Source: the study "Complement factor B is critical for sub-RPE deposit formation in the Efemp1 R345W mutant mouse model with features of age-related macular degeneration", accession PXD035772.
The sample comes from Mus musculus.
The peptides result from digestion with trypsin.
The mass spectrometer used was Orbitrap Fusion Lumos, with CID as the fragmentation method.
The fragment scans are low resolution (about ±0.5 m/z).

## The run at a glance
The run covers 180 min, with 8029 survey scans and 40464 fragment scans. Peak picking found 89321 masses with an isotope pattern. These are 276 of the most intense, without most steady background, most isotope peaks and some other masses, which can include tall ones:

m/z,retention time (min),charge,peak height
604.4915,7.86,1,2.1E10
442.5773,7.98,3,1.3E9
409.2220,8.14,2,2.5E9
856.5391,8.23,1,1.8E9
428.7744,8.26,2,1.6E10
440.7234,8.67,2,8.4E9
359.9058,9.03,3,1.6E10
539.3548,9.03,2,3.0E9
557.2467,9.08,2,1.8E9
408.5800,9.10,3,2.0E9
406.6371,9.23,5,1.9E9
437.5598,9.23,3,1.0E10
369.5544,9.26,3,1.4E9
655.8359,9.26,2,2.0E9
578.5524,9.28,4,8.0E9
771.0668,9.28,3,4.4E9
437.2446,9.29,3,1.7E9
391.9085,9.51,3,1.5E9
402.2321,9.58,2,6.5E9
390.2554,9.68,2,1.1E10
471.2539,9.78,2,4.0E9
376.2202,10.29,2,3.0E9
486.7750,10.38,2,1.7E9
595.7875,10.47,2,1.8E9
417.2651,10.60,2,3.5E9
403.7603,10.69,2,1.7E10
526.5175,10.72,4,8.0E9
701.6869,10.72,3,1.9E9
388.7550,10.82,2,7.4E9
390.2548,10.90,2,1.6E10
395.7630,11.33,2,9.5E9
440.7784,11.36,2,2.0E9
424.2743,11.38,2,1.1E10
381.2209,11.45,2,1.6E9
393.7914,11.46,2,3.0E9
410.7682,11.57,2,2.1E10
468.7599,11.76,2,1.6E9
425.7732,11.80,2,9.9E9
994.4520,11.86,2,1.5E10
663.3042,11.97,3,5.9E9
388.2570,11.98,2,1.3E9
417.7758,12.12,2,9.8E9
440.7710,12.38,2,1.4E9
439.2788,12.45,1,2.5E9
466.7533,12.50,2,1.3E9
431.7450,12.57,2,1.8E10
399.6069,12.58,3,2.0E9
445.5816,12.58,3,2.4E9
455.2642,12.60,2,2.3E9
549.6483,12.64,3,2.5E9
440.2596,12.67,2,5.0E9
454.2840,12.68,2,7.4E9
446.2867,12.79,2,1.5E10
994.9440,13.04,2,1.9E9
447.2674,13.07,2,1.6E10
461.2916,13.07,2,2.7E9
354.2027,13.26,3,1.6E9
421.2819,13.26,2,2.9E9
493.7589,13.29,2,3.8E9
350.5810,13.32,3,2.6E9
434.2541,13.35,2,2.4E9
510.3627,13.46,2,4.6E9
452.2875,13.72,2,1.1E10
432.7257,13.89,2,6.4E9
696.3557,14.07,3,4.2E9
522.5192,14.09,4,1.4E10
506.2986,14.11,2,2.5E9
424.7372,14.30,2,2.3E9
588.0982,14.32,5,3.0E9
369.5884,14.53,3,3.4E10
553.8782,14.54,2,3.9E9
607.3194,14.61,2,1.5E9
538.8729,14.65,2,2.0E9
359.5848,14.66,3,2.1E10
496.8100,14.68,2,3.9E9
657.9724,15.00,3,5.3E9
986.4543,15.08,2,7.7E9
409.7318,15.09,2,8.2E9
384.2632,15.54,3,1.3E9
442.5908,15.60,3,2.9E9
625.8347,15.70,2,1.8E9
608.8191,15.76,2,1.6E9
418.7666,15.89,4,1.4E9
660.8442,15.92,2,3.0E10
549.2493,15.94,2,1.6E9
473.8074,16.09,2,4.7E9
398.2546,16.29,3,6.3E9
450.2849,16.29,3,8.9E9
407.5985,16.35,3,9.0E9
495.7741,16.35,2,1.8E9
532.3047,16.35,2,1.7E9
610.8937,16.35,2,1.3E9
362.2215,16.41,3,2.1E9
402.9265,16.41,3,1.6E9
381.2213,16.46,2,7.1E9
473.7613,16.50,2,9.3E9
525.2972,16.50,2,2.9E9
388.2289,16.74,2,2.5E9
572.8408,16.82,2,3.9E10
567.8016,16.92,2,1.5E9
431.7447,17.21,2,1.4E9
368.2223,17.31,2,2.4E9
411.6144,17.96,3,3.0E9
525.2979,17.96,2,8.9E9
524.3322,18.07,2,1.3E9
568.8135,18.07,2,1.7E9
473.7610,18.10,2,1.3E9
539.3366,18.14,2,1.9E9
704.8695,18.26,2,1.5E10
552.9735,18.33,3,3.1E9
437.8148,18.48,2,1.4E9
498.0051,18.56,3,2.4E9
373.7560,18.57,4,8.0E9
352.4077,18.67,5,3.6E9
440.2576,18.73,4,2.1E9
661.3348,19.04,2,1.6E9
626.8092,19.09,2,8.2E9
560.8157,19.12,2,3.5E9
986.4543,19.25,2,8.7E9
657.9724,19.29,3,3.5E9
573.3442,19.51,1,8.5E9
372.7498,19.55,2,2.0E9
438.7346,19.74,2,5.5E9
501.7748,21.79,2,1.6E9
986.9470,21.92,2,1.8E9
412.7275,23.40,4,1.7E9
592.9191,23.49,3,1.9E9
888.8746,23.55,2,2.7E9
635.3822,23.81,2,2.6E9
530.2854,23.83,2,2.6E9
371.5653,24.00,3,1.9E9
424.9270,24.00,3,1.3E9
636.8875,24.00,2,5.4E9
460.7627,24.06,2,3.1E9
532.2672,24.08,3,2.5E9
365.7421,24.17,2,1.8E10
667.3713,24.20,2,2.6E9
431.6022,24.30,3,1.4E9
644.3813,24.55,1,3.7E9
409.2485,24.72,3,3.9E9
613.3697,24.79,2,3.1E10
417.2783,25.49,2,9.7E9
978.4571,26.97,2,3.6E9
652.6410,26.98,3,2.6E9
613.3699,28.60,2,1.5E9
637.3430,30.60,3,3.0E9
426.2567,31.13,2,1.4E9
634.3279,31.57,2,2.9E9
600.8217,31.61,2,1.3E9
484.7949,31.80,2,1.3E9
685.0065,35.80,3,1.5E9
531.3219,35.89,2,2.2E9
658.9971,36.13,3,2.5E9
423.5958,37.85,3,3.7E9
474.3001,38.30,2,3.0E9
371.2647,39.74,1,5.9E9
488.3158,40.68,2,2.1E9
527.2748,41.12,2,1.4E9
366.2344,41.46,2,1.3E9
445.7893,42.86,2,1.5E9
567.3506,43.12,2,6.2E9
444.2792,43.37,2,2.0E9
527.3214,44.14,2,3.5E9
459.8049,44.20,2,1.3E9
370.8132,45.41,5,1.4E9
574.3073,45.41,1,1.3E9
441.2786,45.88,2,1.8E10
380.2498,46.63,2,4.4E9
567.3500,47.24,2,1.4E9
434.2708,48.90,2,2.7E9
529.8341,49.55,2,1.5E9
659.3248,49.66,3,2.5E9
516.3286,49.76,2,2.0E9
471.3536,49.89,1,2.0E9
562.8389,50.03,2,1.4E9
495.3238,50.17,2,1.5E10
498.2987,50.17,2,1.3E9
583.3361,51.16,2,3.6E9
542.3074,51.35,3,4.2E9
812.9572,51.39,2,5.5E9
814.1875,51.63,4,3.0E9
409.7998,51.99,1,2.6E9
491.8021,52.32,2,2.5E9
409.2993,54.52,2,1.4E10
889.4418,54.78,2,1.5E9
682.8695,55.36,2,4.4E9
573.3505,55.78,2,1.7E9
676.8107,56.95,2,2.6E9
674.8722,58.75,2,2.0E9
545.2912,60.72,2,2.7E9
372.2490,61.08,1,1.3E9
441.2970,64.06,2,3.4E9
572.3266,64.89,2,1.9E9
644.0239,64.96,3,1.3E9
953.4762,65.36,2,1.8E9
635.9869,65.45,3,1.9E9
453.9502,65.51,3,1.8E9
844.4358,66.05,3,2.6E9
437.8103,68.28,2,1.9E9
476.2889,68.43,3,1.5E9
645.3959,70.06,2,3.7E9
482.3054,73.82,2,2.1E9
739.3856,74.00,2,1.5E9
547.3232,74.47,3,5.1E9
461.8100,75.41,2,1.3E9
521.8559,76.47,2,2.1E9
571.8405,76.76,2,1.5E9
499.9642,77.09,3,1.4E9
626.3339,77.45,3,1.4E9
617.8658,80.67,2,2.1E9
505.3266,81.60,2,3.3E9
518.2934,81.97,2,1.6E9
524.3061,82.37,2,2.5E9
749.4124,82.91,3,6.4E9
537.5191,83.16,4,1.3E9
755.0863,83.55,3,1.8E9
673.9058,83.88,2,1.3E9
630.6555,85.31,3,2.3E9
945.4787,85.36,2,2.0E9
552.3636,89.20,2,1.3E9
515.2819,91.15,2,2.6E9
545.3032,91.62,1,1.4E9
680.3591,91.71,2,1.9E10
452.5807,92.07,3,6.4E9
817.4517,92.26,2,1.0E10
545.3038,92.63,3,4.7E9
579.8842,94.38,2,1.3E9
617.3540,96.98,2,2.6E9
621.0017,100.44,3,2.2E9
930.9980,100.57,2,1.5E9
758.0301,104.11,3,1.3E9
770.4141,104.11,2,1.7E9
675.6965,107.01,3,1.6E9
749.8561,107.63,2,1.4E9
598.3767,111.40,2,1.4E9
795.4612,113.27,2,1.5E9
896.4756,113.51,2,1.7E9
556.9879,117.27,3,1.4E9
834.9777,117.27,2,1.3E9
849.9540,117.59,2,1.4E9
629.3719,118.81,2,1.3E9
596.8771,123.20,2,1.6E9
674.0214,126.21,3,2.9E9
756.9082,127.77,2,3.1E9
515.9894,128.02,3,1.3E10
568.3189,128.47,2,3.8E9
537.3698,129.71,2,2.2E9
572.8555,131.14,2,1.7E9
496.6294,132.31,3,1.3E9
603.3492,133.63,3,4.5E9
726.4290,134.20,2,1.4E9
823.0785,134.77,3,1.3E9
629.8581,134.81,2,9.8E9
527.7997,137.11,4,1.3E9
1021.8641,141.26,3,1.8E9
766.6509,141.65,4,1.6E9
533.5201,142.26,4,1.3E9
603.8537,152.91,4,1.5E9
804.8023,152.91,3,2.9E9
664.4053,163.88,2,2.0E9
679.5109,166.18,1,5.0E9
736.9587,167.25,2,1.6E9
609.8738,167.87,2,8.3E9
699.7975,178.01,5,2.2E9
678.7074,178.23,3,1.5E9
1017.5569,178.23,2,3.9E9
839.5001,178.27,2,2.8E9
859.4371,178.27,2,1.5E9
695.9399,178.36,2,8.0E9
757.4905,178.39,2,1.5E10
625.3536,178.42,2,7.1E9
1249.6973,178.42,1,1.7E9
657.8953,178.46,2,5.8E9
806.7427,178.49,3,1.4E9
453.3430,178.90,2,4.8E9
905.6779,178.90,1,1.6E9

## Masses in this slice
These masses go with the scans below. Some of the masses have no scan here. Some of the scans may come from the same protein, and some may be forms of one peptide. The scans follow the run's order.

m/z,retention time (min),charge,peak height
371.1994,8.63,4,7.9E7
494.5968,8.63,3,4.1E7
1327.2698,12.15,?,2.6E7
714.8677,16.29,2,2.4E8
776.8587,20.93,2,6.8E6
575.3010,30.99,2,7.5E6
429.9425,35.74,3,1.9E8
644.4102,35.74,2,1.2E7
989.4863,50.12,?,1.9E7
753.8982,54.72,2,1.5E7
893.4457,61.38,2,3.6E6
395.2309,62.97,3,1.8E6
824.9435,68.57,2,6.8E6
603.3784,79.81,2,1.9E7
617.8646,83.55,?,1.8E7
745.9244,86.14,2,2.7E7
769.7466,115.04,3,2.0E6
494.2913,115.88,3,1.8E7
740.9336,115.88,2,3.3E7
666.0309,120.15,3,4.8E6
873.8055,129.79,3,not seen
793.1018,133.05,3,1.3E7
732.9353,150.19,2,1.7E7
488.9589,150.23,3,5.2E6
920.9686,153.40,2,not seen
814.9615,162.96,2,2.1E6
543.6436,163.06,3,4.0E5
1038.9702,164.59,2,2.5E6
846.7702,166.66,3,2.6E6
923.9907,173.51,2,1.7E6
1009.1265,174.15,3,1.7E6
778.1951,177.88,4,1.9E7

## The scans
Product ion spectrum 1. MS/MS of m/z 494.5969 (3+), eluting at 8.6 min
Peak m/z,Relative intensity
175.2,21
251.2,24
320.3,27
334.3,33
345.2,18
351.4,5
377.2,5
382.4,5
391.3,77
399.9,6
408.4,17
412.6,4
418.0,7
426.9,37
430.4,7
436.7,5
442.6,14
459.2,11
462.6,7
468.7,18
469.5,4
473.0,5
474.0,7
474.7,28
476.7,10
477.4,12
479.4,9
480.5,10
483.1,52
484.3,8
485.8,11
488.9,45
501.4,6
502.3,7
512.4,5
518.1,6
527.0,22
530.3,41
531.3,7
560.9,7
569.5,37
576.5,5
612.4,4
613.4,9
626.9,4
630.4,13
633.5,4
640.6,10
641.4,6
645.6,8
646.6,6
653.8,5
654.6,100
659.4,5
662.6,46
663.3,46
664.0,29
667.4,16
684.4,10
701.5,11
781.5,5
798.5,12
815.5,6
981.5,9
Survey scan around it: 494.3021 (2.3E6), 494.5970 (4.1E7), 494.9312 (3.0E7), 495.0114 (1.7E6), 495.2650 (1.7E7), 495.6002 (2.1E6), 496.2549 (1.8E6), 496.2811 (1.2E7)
Candidate peptides:
#1 (tmt)-DNAHNAEAVRR [0.99]
Source protein: Collagen alpha-1(VII) chain (Col7a1, Q63870)
Fragment ions: 175.2: y1 | 430.4: y3 | 501.4: y4 | 251.2: y4^2+ | 630.4: y5 | 701.5: y6 | 351.4: y6^2+ | 815.5: y7 | 408.4: y7^2+ | 476.7: y8^2+ | 569.5: y10^2+ | 345.2: b1 | 459.2: b2 | 530.3: b3 | 667.4: b4 | 334.3: b4^2+ | 781.5: b5 | 391.3: b5^2+ | 426.9: b6^2+ | 981.5: b7 | 527.0: b8^2+ | 576.5: b9^2+ | 654.6: b10^2+ | 612.4: y5-H2O | 613.4: y5-NH3 | 684.4: y6-NH3 | 798.5: y7-NH3 | 502.3: a3 | 488.9: p-H2O^3+ | 531.3: b3 isotope

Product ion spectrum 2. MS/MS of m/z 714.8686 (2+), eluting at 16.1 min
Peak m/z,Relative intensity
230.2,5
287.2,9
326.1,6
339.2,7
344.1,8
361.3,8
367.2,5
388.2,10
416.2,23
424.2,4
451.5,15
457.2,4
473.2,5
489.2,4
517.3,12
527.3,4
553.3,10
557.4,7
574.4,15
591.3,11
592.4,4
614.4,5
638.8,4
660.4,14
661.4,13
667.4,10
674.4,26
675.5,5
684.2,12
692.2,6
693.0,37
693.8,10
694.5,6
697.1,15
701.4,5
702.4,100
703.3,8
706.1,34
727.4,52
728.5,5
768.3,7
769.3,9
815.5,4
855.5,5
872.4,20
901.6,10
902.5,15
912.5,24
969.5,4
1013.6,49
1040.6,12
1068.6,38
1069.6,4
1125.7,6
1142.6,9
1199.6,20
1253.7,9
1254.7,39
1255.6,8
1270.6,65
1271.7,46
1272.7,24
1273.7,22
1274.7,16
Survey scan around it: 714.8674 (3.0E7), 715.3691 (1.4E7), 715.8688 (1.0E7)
Candidate peptides:
#1 (tmt)-GETGQP(ox)GPVGER [0.90]
Source protein: Collagen alpha-1(VII) chain (Col7a1, Q63870)
Fragment ions: 361.3: y3 | 557.4: y5 | 614.4: y6 | 727.4: y7 | 912.5: y9 | 1013.6: y10 | 1142.6: y11 | 416.2: b2 | 517.3: b3 | 574.4: b4 | 702.4: b5 | 815.5: b6 | 872.4: b7 | 969.5: b8 | 1068.6: b9 | 1125.7: b10 | 1254.7: b11 | 344.1: y3-NH3 | 388.2: a2 | 489.2: a3 | 674.4: a5 | 1040.6: a9 | 287.2: b1 or y2-NH3 | 706.1: p-H2O^2+ | 703.3: b5 isotope | 728.5: y7 isotope | 1069.6: b9 isotope | 1255.6: b11 isotope

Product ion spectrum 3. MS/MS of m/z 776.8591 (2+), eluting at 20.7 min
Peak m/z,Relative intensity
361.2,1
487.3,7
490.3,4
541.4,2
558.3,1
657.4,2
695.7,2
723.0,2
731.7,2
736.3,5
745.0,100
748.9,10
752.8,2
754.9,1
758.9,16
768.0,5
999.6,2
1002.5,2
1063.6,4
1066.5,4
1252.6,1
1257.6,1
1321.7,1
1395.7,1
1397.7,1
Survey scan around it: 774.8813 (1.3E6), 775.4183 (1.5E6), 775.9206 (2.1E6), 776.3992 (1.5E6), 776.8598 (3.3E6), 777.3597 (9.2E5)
Candidate peptides:
#1 (tmt)-AADVNM(ox)TDEEGR [0.90]
Source protein: Acyl-CoA-binding domain-containing protein 6 (Acbd6, Q9D061)
Fragment ions: 361.2: y3 | 490.3: y4 | 1066.5: y9 | 1252.6: y11 | 487.3: b3 | 1063.6: b8 | 1321.7: b10 | 768.0: p-H2O^2+

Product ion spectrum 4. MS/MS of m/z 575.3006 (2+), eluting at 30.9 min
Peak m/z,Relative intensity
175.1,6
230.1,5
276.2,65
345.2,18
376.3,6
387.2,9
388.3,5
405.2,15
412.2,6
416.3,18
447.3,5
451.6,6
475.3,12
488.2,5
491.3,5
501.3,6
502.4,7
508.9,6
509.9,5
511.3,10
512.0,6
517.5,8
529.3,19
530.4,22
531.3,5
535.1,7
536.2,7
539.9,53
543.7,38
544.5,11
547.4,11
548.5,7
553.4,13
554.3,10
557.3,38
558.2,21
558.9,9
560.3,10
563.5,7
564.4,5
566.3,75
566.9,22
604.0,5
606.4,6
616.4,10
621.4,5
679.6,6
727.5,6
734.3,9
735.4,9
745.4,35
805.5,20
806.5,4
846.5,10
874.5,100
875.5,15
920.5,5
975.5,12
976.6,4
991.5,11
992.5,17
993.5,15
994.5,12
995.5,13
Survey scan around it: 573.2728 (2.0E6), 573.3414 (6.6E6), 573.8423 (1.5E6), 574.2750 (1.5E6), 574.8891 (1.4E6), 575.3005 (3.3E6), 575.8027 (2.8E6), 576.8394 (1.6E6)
Candidate peptides:
#1 (tmt)-DALSEETR [0.99]
Source protein: Golgb1 protein (Golgb1, B2RWW2)
Fragment ions: 175.1: y1 | 276.2: y2 | 405.2: y3 | 621.4: y5 | 734.3: y6 | 805.5: y7 | 345.2: b1 | 416.3: b2 | 529.3: b3 | 616.4: b4 | 745.4: b5 | 874.5: b6 | 975.5: b7 | 387.2: y3-H2O | 511.3: b3-H2O | 727.5: b5-H2O | 501.3: a3 | 846.5: a6 | 566.3: p-H2O^2+ | 806.5: y7 isotope | 875.5: b6 isotope | 976.6: b7 isotope

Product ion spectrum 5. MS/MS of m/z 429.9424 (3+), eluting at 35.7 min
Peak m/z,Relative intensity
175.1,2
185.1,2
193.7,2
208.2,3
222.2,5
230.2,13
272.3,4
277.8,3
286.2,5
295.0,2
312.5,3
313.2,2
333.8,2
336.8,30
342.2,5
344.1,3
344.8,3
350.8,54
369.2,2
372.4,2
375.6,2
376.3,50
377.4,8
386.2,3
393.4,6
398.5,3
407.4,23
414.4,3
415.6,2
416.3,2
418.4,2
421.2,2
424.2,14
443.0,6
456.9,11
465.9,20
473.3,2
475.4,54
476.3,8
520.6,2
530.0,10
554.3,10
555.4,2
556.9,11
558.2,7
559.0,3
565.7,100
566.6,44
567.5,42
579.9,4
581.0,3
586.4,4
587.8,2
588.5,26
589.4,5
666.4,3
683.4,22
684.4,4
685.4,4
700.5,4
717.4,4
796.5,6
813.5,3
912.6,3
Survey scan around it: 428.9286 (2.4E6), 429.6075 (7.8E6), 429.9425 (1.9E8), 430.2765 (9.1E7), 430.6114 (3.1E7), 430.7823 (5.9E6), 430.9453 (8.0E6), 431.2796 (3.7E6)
Candidate peptides:
#1 (tmt)-RGQELVK(tmt) [0.99]
Source protein: Spectrin beta chain, erythrocytic (Sptb, P15508)
Fragment ions: 376.3: y1 | 475.4: y2 | 588.5: y3 | 717.4: y4 | 386.2: b1 | 350.8: b4^2+ | 813.5: b5 | 407.4: b5^2+ | 912.6: b6 | 456.9: b6^2+ | 554.3: b3-NH3 | 683.4: b4-NH3 | 424.2: p-H2O^3+ | 377.4: y1 isotope | 476.3: y2 isotope | 555.4: b3-NH3 isotope | 589.4: y3 isotope | 684.4: b4-NH3 isotope

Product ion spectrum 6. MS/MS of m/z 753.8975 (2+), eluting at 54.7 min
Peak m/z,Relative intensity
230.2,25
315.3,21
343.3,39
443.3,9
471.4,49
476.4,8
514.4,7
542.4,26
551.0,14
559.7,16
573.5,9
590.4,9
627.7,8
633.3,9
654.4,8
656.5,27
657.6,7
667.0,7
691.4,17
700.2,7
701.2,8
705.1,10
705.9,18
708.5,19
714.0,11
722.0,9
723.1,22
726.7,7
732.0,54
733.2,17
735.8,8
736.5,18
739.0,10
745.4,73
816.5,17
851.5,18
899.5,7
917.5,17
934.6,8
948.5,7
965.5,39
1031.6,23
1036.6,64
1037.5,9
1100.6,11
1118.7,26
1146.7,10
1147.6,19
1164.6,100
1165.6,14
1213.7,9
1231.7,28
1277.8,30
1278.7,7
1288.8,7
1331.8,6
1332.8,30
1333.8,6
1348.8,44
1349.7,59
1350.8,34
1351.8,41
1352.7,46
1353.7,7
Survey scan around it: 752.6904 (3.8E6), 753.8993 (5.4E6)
Candidate peptides:
#1 (tmt)-LQANC(cam)TNSITR [0.99]
Source protein: Transmembrane protein 120A (Tmem120a, Q8C1E7)
Fragment ions: 476.4: y4 | 590.4: y5 | 691.4: y6 | 851.5: y7 | 965.5: y8 | 1036.6: y9 | 1164.6: y10 | 343.3: b1 | 471.4: b2 | 542.4: b3 | 656.5: b4 | 816.5: b5 | 917.5: b6 | 1031.6: b7 | 1118.7: b8 | 1231.7: b9 | 1332.8: b10 | 948.5: y8-NH3 | 1146.7: y10-H2O | 1147.6: y10-NH3 | 899.5: b6-H2O | 1100.6: b8-H2O | 1213.7: b9-H2O | 315.3: a1 | 443.3: a2 | 514.4: a3 | 745.4: p-H2O^2+ | 657.6: b4 isotope | 1037.5: y9 isotope | 1165.6: y10 isotope | 1333.8: b10 isotope

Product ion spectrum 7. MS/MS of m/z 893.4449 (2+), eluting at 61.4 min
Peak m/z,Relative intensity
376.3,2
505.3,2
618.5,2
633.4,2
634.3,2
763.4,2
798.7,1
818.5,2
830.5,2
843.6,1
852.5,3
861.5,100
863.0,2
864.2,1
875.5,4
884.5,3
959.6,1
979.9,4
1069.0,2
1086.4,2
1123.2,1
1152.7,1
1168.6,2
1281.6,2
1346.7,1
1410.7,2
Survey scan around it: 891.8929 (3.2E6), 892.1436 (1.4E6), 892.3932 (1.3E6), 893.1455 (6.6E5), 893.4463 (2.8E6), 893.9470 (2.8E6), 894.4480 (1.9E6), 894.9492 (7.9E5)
Candidate peptides:
#1 (tmt)-SSTEEEM(ox)EIEK(tmt) [0.90]
Source protein: Golgb1 protein (Golgb1, B2RWW2)
Fragment ions: 618.5: y3 | 634.3: b4 | 763.4: b5 | 1168.6: b8 | 1410.7: b10 | 884.5: p-H2O^2+

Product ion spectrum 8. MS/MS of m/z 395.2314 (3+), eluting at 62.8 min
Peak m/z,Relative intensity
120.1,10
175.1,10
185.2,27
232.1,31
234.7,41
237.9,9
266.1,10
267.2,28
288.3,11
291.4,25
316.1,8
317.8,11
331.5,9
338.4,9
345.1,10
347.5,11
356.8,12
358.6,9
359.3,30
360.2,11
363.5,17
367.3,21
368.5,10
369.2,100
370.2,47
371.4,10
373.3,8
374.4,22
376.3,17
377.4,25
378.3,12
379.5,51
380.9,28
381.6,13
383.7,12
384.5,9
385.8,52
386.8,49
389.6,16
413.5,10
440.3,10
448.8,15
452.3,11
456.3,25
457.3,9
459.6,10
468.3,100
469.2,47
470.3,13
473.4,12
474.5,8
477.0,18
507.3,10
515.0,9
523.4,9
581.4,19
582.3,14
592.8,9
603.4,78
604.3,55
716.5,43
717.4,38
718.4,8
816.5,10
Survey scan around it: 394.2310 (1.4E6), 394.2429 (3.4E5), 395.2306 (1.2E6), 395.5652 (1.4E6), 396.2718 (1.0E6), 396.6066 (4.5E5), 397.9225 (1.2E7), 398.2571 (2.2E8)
Candidate peptides:
#1 (tmt)-EPFIVHGR [0.99]
Source protein: Intermembrane lipid transfer protein VPS13A (Vps13a, Q5H8C4)
Fragment ions: 175.1: y1 | 232.1: y2 | 369.2: y3 | 185.2: y3^2+ | 468.3: y4 | 234.7: y4^2+ | 581.4: y5 | 291.4: y5^2+ | 413.5: y7^2+ | 456.3: b2 | 603.4: b3 | 716.5: b4 | 358.6: b4^2+ | 477.0: b6^2+ | 120.1: imm F | 457.3: b2 isotope

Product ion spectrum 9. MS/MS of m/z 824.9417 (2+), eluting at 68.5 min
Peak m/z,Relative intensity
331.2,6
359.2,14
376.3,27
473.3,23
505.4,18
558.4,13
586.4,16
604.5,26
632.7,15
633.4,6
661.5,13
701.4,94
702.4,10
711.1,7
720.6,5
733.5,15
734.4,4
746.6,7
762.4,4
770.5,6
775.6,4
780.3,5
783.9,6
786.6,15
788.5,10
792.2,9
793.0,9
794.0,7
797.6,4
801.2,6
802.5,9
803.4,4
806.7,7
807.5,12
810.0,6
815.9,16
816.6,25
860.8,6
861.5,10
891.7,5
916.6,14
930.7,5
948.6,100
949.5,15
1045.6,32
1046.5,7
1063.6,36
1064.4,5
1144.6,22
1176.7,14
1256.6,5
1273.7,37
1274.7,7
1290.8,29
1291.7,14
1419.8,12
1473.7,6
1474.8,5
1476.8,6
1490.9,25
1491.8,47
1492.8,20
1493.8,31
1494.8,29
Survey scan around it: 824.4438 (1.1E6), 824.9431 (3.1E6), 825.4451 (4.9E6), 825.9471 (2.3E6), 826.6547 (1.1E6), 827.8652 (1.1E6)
Candidate peptides:
#1 (tmt)-ENIN(deam)SQEVEK(tmt) [0.99]
Source protein: Pinin (Pnn, O35691)
Fragment ions: 376.3: y1 | 505.4: y2 | 604.5: y3 | 733.5: y4 | 861.5: y5 | 948.6: y6 | 1063.6: y7 | 1176.7: y8 | 1290.8: y9 | 359.2: b1 | 473.3: b2 | 586.4: b3 | 701.4: b4 | 788.5: b5 | 916.6: b6 | 1045.6: b7 | 1144.6: b8 | 1273.7: b9 | 930.7: y6-H2O | 770.5: b5-H2O | 1256.6: b9-NH3 | 331.2: a1 | 558.4: a3 | 815.9: p-H2O^2+ | 702.4: b4 isotope | 734.4: y4 isotope | 949.5: y6 isotope | 1064.4: y7 isotope | 1274.7: b9 isotope | 1291.7: y9 isotope

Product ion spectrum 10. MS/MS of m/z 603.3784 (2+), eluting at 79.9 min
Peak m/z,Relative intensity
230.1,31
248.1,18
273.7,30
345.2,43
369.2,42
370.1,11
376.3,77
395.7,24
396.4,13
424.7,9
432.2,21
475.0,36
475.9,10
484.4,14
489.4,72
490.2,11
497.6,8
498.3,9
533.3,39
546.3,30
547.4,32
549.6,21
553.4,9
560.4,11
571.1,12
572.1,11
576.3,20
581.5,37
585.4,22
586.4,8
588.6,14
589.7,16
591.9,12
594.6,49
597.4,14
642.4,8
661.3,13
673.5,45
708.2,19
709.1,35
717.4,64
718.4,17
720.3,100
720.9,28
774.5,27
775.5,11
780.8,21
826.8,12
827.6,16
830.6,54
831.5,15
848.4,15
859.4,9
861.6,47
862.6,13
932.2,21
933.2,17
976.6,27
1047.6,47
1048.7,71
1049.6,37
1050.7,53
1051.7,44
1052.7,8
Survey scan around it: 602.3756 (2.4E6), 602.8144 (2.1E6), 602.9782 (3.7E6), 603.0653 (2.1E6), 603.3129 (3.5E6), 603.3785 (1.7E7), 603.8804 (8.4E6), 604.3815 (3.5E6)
Candidate peptides:
#1 (tmt)-DSTAIIK(tmt) [0.60]
#2 other [0.40]
Source protein: Ras-related GTP-binding protein D (Rragd, Q7TT45), if the peptide is right
Fragment ions: 376.3: y1 | 489.4: y2 | 673.5: y4 | 774.5: y5 | 861.6: y6 | 345.2: b1 | 432.2: b2 | 533.3: b3 | 717.4: b5 | 830.6: b6 | 585.4: y3-NH3 | 594.6: p-H2O^2+ | 490.2: y2 isotope | 586.4: y3-NH3 isotope | 718.4: b5 isotope | 775.5: y5 isotope | 831.5: b6 isotope | 862.6: y6 isotope

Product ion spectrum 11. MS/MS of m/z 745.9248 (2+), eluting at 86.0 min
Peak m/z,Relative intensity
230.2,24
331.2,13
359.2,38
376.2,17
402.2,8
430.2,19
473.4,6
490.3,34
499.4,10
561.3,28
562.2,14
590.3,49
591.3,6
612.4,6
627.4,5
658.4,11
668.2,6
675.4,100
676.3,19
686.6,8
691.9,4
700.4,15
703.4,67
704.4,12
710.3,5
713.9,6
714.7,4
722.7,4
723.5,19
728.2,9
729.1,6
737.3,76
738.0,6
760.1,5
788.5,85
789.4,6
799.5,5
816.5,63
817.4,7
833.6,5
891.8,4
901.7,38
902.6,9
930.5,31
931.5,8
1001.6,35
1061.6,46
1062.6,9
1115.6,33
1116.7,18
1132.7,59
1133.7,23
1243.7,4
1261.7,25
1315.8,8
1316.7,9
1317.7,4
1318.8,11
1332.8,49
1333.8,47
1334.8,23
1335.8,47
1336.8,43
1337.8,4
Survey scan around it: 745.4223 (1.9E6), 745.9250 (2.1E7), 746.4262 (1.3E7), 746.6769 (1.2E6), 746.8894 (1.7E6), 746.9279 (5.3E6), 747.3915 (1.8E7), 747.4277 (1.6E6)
Candidate peptides:
#1 (tmt)-EAC(cam)IINANK(tmt) [0.99]
Source protein: Afamin (Afm, O89020)
Fragment ions: 376.2: y1 | 490.3: y2 | 561.3: y3 | 675.4: y4 | 788.5: y5 | 901.7: y6 | 1061.6: y7 | 1132.7: y8 | 359.2: b1 | 430.2: b2 | 590.3: b3 | 703.4: b4 | 816.5: b5 | 930.5: b6 | 1001.6: b7 | 1115.6: b8 | 473.4: y2-NH3 | 658.4: y4-NH3 | 331.2: a1 | 402.2: a2 | 737.3: p-H2O^2+ | 591.3: b3 isotope | 676.3: y4 isotope | 704.4: b4 isotope | 789.4: y5 isotope | 817.4: b5 isotope | 902.6: y6 isotope | 931.5: b6 isotope | 1062.6: y7 isotope | 1116.7: b8 isotope | 1133.7: y8 isotope

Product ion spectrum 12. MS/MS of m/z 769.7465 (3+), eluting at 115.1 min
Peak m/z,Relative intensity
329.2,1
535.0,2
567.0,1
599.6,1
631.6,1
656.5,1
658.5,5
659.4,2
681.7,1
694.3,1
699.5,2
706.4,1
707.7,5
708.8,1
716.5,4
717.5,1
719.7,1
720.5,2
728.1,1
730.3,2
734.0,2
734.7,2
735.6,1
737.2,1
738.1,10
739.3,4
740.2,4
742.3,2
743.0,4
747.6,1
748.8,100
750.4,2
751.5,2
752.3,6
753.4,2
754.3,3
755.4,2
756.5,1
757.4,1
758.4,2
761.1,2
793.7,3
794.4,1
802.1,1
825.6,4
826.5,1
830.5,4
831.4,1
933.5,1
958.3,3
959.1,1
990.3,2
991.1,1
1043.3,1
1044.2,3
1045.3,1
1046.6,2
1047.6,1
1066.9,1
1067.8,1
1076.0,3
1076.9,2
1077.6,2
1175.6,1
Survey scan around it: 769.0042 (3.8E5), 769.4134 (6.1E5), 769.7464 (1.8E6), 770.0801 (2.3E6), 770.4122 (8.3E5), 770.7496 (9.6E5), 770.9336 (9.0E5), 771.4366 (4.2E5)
Candidate peptides:
#1 (tmt)-VTLDGDSEEM(ox)GVIPSK(tmt)R [0.90]
Source protein: Disks large homolog 2 (Dlg2, Q91XM9)
Fragment ions: 716.5: y4 | 739.3: y11^2+ | 825.6: y13^2+ | 658.5: b4 | 830.5: b6 | 659.4: b4 isotope | 717.5: y4 isotope | 831.4: b6 isotope

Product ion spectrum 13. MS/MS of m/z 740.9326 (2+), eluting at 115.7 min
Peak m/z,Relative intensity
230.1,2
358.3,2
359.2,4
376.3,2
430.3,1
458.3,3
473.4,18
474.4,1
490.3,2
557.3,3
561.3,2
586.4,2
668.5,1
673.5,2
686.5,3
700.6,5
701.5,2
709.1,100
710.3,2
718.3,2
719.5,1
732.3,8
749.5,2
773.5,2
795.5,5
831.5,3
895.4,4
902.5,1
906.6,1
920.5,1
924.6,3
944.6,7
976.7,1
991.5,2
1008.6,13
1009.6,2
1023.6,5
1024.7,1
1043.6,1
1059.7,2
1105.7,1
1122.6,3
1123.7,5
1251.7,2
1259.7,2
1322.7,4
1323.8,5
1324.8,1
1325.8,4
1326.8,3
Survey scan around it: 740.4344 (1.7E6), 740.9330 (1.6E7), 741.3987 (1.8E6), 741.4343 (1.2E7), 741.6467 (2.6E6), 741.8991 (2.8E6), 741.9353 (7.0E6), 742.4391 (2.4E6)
Candidate peptides:
#1 (tmt)-QM(ox)NLYIPK(tmt) [0.99]
Source protein: Corticosteroid-binding globulin (Serpina6, Q06770)
Fragment ions: 376.3: y1 | 473.4: y2 | 586.4: y3 | 1123.7: y7 | 895.4: b5 | 1008.6: b6 | 359.2: y1-NH3 | 991.5: b6-NH3 | 474.4: y2 isotope | 1009.6: b6 isotope

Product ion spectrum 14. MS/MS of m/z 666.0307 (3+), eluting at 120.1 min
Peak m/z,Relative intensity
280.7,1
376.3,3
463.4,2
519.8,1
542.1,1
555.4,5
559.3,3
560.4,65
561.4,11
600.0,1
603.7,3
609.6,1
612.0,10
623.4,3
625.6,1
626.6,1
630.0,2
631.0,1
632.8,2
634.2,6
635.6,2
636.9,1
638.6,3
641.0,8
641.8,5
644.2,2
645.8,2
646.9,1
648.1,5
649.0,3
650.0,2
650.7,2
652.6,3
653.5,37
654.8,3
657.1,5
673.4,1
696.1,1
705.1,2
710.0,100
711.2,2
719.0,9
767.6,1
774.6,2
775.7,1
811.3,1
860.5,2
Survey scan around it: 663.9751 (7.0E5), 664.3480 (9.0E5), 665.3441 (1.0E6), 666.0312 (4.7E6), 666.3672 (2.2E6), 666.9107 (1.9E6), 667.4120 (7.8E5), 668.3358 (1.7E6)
Candidate peptides:
#1 (tmt)-HYYESEALTIPSK(tmt) [0.98]
Source protein: Corticosteroid-binding globulin (Serpina6, Q06770)
Fragment ions: 376.3: y1 | 560.4: y3 | 652.6: y10^2+ | 555.4: b7^2+ | 612.0: b8^2+ | 719.0: b10^2+ | 653.5: b9-H2O^2+ | 710.0: b10-H2O^2+ | 561.4: y3 isotope

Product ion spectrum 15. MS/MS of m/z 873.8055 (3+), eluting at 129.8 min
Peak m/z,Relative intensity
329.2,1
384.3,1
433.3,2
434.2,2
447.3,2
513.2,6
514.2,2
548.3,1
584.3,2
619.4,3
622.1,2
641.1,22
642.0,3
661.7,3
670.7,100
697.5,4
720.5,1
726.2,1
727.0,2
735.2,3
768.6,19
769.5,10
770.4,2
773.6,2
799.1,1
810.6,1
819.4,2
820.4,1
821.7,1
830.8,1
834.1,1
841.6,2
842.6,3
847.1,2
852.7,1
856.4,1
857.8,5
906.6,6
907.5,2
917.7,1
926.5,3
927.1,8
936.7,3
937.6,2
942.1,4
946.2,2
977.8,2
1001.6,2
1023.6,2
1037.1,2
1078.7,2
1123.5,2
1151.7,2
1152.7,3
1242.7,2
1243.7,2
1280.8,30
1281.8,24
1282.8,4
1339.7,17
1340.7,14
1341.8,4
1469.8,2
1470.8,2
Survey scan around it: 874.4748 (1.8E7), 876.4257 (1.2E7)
Candidate peptides:
#1 (tmt)-VPSALAPASQEPPPAASAEADGK(tmt) [0.99]
Source protein: Dynamin-1-like protein (Dnm1l, Q8K1M6)
Fragment ions: 433.3: y2 | 619.4: y4 | 906.6: y7 | 1242.7: y11 | 622.1: y11^2+ | 1339.7: y12 | 670.7: y12^2+ | 735.2: y13^2+ | 842.6: y15^2+ | 926.5: y17^2+ | 697.5: b5 | 768.6: b6 | 1151.7: b10 | 1280.8: b11 | 641.1: b11^2+ | 857.8: b16^2+ | 769.5: b6 isotope | 907.5: y7 isotope | 1243.7: y11 isotope | 1281.8: b11 isotope | 1340.7: y12 isotope

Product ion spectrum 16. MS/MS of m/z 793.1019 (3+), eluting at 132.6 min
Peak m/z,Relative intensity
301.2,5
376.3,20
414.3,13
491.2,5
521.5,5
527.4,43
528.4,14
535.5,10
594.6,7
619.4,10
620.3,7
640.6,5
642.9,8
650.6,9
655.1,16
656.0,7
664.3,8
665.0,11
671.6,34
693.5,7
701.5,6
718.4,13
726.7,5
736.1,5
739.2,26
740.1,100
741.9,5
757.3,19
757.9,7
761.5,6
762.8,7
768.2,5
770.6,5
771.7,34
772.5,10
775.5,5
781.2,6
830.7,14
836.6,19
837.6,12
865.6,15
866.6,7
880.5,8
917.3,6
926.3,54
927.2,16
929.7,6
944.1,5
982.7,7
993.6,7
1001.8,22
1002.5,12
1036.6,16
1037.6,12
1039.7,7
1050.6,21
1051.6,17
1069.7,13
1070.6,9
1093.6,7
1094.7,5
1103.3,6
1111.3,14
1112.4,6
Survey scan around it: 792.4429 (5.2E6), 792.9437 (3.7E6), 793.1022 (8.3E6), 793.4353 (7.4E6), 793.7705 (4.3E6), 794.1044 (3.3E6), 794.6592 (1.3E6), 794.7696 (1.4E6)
Candidate peptides:
#1 (tmt)-ALLPPDAEGPHGQFVQDK(tmt) [0.99]
Source protein: Carbonyl reductase [NADPH] 1 (Cbr1, P48758)
Fragment ions: 376.3: y1 | 491.2: y2 | 619.4: y3 | 718.4: y4 | 865.6: y5 | 993.6: y6 | 1050.6: y7 | 642.9: y9^2+ | 671.6: y10^2+ | 736.1: y11^2+ | 771.7: y12^2+ | 926.3: y15^2+ | 982.7: y16^2+ | 301.2: b1 | 414.3: b2 | 527.4: b3 | 836.6: b6 | 1036.6: b8 | 1093.6: b9 | 664.3: b11^2+ | 757.3: b13^2+ | 830.7: b14^2+ | 944.1: b16^2+ | 1001.8: b17^2+ | 528.4: b3 isotope | 837.6: b6 isotope | 866.6: y5 isotope | 1037.6: b8 isotope | 1051.6: y7 isotope | 1094.7: b9 isotope

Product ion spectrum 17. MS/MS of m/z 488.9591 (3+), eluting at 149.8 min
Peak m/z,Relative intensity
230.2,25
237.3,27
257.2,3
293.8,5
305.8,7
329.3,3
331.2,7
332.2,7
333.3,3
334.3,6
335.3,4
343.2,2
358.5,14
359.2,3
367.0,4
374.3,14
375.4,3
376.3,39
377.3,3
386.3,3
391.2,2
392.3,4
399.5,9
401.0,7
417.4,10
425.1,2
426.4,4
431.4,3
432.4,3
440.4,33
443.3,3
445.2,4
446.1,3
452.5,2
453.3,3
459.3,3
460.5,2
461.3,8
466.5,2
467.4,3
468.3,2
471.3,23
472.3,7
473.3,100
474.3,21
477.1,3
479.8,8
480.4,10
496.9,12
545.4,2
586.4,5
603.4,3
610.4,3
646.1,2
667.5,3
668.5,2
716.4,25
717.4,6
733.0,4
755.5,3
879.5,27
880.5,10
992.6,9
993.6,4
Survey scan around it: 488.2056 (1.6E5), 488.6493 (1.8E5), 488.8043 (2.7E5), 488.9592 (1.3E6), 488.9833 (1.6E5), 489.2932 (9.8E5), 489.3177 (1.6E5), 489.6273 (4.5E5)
Against scan 13, this peptide measures about 16.00 Da lighter. The peaks in common include that scan's y1, y2 and y3. Moved by the same mass: that scan's b5 to 879.5, b6 to 992.6.
Candidate peptides:
#1 (tmt)-QMNLYIPK(tmt) [0.99]
Source protein: Corticosteroid-binding globulin (Serpina6, Q06770)
Fragment ions: 376.3: y1 | 473.3: y2 | 237.3: y2^2+ | 586.4: y3 | 603.4: b3 | 716.4: b4 | 358.5: b4^2+ | 879.5: b5 | 440.4: b5^2+ | 992.6: b6 | 496.9: b6^2+ | 471.3: b2-H2O | 461.3: a2 | 377.3: y1 isotope | 474.3: y2 isotope | 717.4: b4 isotope | 880.5: b5 isotope | 993.6: b6 isotope

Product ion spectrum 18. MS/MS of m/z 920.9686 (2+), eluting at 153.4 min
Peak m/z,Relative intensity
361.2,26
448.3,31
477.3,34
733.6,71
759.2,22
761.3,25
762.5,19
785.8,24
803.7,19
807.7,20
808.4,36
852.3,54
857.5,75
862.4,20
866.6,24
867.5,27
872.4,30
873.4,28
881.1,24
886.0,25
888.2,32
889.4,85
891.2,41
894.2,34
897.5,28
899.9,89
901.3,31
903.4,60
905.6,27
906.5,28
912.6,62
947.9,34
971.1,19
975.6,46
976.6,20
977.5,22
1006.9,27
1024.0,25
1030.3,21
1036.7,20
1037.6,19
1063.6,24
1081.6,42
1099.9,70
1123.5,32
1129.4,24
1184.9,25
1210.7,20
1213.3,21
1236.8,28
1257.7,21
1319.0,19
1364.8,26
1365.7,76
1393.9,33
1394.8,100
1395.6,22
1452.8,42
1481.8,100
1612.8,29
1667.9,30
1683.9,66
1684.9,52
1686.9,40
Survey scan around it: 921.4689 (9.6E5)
Candidate peptides:
#1 (tmt)-MSPSETLFLESTNR [0.90]
Source protein: Ras-related GTP-binding protein D (Rragd, Q7TT45)
Fragment ions: 477.3: y4 | 866.6: y7 | 1393.9: y12 | 361.2: b1 | 448.3: b2 | 761.3: b5 | 862.4: b6 | 975.6: b7 | 1364.8: b10 | 1063.6: y9-NH3 | 976.6: b7 isotope

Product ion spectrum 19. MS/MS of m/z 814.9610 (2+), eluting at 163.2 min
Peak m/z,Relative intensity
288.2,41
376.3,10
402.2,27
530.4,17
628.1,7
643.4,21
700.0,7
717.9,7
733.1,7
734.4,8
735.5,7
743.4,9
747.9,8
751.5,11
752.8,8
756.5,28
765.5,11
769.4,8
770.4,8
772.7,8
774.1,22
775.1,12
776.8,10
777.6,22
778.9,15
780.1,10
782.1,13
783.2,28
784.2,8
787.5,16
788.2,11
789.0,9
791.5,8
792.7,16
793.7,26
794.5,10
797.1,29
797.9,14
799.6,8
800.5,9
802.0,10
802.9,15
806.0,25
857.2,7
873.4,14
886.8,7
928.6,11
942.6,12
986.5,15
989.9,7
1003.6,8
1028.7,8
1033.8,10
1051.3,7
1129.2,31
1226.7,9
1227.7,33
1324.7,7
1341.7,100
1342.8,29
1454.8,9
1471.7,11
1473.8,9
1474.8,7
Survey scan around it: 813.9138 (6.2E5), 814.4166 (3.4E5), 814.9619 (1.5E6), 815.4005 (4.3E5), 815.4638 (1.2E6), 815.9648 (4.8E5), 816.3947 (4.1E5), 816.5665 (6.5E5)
Candidate peptides:
#1 (tmt)-GDQILSVNGIDLR [0.99]
Source protein: Disks large homolog 2 (Dlg2, Q91XM9)
Fragment ions: 288.2: y2 | 873.4: y8 | 986.5: y9 | 1227.7: y11 | 1342.8: y12 | 402.2: b2 | 530.4: b3 | 643.4: b4 | 756.5: b5 | 942.6: b7 | 1226.7: b10 | 1341.7: b11 | 1454.8: b12 | 769.4: y7-NH3 | 806.0: p-H2O^2+

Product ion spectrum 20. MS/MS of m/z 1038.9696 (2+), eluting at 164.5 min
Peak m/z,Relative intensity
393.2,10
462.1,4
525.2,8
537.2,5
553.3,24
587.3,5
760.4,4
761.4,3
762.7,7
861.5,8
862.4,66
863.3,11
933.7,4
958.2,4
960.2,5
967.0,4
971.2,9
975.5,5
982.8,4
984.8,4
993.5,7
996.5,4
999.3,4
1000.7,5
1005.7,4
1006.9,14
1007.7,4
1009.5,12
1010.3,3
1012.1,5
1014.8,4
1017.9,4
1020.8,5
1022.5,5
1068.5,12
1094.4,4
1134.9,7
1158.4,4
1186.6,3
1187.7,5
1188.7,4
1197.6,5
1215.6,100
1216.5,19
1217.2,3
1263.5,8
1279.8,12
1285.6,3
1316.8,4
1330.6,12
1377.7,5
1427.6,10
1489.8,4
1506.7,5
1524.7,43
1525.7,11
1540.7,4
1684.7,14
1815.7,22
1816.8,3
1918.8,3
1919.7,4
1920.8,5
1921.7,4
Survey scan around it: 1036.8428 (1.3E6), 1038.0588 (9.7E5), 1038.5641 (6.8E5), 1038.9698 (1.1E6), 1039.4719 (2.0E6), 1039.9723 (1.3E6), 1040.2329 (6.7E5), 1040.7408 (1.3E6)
Candidate peptides:
#1 (tmt)-YC(cam)PPDFPSALYC(cam)DSR [0.99]
Source protein: Prolargin (Prelp, Q9JK53)
Fragment ions: 537.2: y4 | 1068.5: y9 | 1215.6: y10 | 1330.6: y11 | 1427.6: y12 | 1524.7: y13 | 1684.7: y14 | 393.2: b1 | 553.3: b2 | 862.4: b5 | 1009.5: b6 | 1377.7: b10 | 1540.7: b11 | 1815.7: b13 | 1197.6: y10-H2O | 1506.7: y13-H2O | 525.2: a2 | 863.3: b5 isotope | 1010.3: b6 isotope | 1216.5: y10 isotope | 1525.7: y13 isotope | 1816.8: b13 isotope

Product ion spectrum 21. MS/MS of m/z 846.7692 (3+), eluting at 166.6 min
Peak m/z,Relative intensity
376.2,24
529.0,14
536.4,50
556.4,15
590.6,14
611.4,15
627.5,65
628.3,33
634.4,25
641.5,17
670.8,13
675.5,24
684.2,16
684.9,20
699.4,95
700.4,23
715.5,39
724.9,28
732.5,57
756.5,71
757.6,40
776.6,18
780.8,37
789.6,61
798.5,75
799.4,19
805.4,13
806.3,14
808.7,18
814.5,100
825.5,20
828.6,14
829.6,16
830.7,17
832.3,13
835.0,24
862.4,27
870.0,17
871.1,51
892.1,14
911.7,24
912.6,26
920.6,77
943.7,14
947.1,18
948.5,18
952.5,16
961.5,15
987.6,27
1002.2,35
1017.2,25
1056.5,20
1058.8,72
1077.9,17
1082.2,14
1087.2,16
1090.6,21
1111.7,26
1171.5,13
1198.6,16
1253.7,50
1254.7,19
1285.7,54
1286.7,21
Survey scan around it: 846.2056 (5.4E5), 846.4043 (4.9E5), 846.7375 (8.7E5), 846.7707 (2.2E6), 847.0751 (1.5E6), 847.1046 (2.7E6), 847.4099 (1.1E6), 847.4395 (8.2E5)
Candidate peptides:
#1 (tmt)-AVGIADPEESSPNMIVYC(cam)K(tmt) [0.99]
Source protein: Regulator of G-protein signaling 6 (Rgs6, Q9Z2H2)
Fragment ions: 376.2: y1 | 536.4: y2 | 699.4: y3 | 798.5: y4 | 1253.7: y8 | 627.5: y8^2+ | 670.8: y9^2+ | 892.1: y13^2+ | 641.5: b5 | 756.5: b6 | 1111.7: b9 | 556.4: b9^2+ | 1198.6: b10 | 1285.7: b11 | 814.5: b14^2+ | 871.1: b15^2+ | 920.6: b16^2+ | 1002.2: b17^2+ | 1082.2: b18^2+ | 634.4: b11-H2O^2+ | 805.4: b14-H2O^2+ | 825.5: a7 | 911.7: y5 or b16-H2O^2+ | 700.4: y3 isotope | 757.6: b6 isotope | 799.4: y4 isotope | 1254.7: y8 isotope | 1286.7: b11 isotope

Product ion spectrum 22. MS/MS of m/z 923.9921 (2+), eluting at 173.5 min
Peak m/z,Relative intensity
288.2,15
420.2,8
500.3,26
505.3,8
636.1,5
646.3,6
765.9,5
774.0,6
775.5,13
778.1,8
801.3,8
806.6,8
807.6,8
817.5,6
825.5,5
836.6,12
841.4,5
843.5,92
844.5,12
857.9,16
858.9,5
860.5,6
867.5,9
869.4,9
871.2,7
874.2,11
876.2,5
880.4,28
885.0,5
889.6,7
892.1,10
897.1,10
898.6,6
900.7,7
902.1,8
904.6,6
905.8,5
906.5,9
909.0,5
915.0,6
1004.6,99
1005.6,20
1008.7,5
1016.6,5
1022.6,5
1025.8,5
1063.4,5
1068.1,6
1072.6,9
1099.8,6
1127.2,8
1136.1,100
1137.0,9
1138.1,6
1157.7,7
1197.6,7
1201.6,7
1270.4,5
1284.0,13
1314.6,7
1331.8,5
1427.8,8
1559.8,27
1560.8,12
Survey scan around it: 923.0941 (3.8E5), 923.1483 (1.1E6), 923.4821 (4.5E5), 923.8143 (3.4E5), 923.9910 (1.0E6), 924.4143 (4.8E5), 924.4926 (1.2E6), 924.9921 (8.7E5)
Candidate peptides:
#1 (tmt)-W(kyn)ILENDPTELDLR [0.90]
Source protein: E3 ubiquitin-protein ligase NEDD4 (Nedd4, P46935)
Fragment ions: 288.2: y2 | 843.5: y7 | 1072.6: y9 | 1201.6: y10 | 420.2: b1 | 646.3: b3 | 775.5: b4 | 889.6: b5 | 1004.6: b6 | 1331.8: b9 | 1559.8: b11 | 825.5: y7-H2O | 505.3: a2 | 915.0: p-H2O^2+ | 844.5: y7 isotope | 1005.6: b6 isotope | 1560.8: b11 isotope

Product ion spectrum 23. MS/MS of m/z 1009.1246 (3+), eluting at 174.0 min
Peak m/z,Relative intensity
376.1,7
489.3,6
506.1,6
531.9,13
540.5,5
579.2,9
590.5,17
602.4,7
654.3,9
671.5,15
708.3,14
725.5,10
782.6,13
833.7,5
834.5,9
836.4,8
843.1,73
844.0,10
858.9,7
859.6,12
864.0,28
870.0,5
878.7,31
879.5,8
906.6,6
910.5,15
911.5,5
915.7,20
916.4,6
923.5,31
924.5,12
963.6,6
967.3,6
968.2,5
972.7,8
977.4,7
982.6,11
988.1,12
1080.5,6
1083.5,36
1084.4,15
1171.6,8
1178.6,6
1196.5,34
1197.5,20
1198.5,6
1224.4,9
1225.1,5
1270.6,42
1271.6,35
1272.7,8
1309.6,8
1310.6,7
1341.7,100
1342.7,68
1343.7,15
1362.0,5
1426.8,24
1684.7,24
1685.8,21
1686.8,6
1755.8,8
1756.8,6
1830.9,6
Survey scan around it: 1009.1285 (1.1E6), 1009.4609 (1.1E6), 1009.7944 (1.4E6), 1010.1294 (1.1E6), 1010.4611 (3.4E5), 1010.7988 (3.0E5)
Candidate peptides:
#1 (tmt)-YFNAGQTC(cam)VAPDYILC(cam)SQEM(ox)QER [0.99]
Source protein: Aldehyde dehydrogenase family 3 member B2 (Aldh3b2, E9Q3E1) (or a close relative)
Fragment ions: 579.2: y4 | 708.3: y5 | 836.4: y6 | 923.5: y7 | 1083.5: y8 | 1196.5: y9 | 1309.6: y10 | 1684.7: y13 | 843.1: y13^2+ | 1755.8: y14 | 878.7: y14^2+ | 540.5: b2 | 654.3: b3 | 725.5: b4 | 910.5: b6 | 1171.6: b8 | 1270.6: b9 | 1341.7: b10 | 671.5: b10^2+ | 858.9: b13^2+ | 915.7: b14^2+ | 1224.4: b19^2+ | 1178.6: y9-H2O | 906.6: b14-H2O^2+ | 911.5: b6 isotope | 924.5: y7 isotope | 1084.4: y8 isotope | 1197.5: y9 isotope | 1271.6: b9 isotope | 1310.6: y10 isotope | 1342.7: b10 isotope | 1685.8: y13 isotope | 1756.8: y14 isotope

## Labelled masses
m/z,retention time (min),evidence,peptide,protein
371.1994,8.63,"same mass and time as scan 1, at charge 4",(tmt)-DNAHNAEAVRR,Col7a1
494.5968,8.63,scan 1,(tmt)-DNAHNAEAVRR,Col7a1
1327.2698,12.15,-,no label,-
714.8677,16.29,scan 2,(tmt)-GETGQP(ox)GPVGER,Col7a1
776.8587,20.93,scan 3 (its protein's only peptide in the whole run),(tmt)-AADVNM(ox)TDEEGR,Acbd6 (rests on one peptide)
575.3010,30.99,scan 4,(tmt)-DALSEETR,Golgb1
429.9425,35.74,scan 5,(tmt)-RGQELVK(tmt),Sptb
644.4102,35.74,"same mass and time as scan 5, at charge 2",(tmt)-RGQELVK(tmt),Sptb
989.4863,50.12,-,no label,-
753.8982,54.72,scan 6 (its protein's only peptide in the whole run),(tmt)-LQANC(cam)TNSITR,Tmem120a (rests on one peptide)
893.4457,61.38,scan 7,(tmt)-SSTEEEM(ox)EIEK(tmt),Golgb1
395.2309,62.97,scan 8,(tmt)-EPFIVHGR,Vps13a
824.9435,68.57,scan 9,(tmt)-ENIN(deam)SQEVEK(tmt),Pnn
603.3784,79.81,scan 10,(tmt)-DSTAIIK(tmt) (uncertain),"Rragd, if the peptide is right"
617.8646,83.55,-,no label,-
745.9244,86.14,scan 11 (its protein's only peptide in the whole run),(tmt)-EAC(cam)IINANK(tmt),Afm (rests on one peptide)
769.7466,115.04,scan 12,(tmt)-VTLDGDSEEM(ox)GVIPSK(tmt)R,Dlg2
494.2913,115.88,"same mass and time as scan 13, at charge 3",(tmt)-QM(ox)NLYIPK(tmt),Serpina6
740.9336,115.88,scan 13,(tmt)-QM(ox)NLYIPK(tmt),Serpina6
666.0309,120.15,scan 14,(tmt)-HYYESEALTIPSK(tmt),Serpina6
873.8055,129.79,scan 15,(tmt)-VPSALAPASQEPPPAASAEADGK(tmt),Dnm1l
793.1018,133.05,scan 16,(tmt)-ALLPPDAEGPHGQFVQDK(tmt),Cbr1
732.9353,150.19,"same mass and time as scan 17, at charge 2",(tmt)-QMNLYIPK(tmt),Serpina6
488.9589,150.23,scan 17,(tmt)-QMNLYIPK(tmt),Serpina6
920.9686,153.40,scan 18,(tmt)-MSPSETLFLESTNR,Rragd
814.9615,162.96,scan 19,(tmt)-GDQILSVNGIDLR,Dlg2
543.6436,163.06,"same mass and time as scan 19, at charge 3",(tmt)-GDQILSVNGIDLR,Dlg2
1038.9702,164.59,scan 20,(tmt)-YC(cam)PPDFPSALYC(cam)DSR,Prelp
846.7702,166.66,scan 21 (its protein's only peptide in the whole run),(tmt)-AVGIADPEESSPNMIVYC(cam)K(tmt),Rgs6 (rests on one peptide)
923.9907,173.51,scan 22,(tmt)-W(kyn)ILENDPTELDLR,Nedd4
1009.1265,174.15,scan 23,(tmt)-YFNAGQTC(cam)VAPDYILC(cam)SQEM(ox)QER,Aldh3b2 (or a close relative)
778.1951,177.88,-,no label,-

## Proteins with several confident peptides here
- Scans 1 and 2: 2 peptides of Collagen alpha-1(VII) chain (Col7a1, Q63870). These scans cover residues 1065-1075 and 2404-2415 of its 2944 residues.
- Scans 4 and 7: 2 peptides of Golgb1 protein (Golgb1, B2RWW2). These scans cover residues 140-150 and 1738-1745 of its 3238 residues.
- Scans 12 and 19: 2 peptides of Disks large homolog 2 (Dlg2, Q91XM9). These scans cover residues 464-476 and 584-600 of its 852 residues.
- Scans 13, 14 and 17: 2 peptides of Corticosteroid-binding globulin (Serpina6, Q06770). These scans cover residues 142-154 and 289-296 of its 397 residues.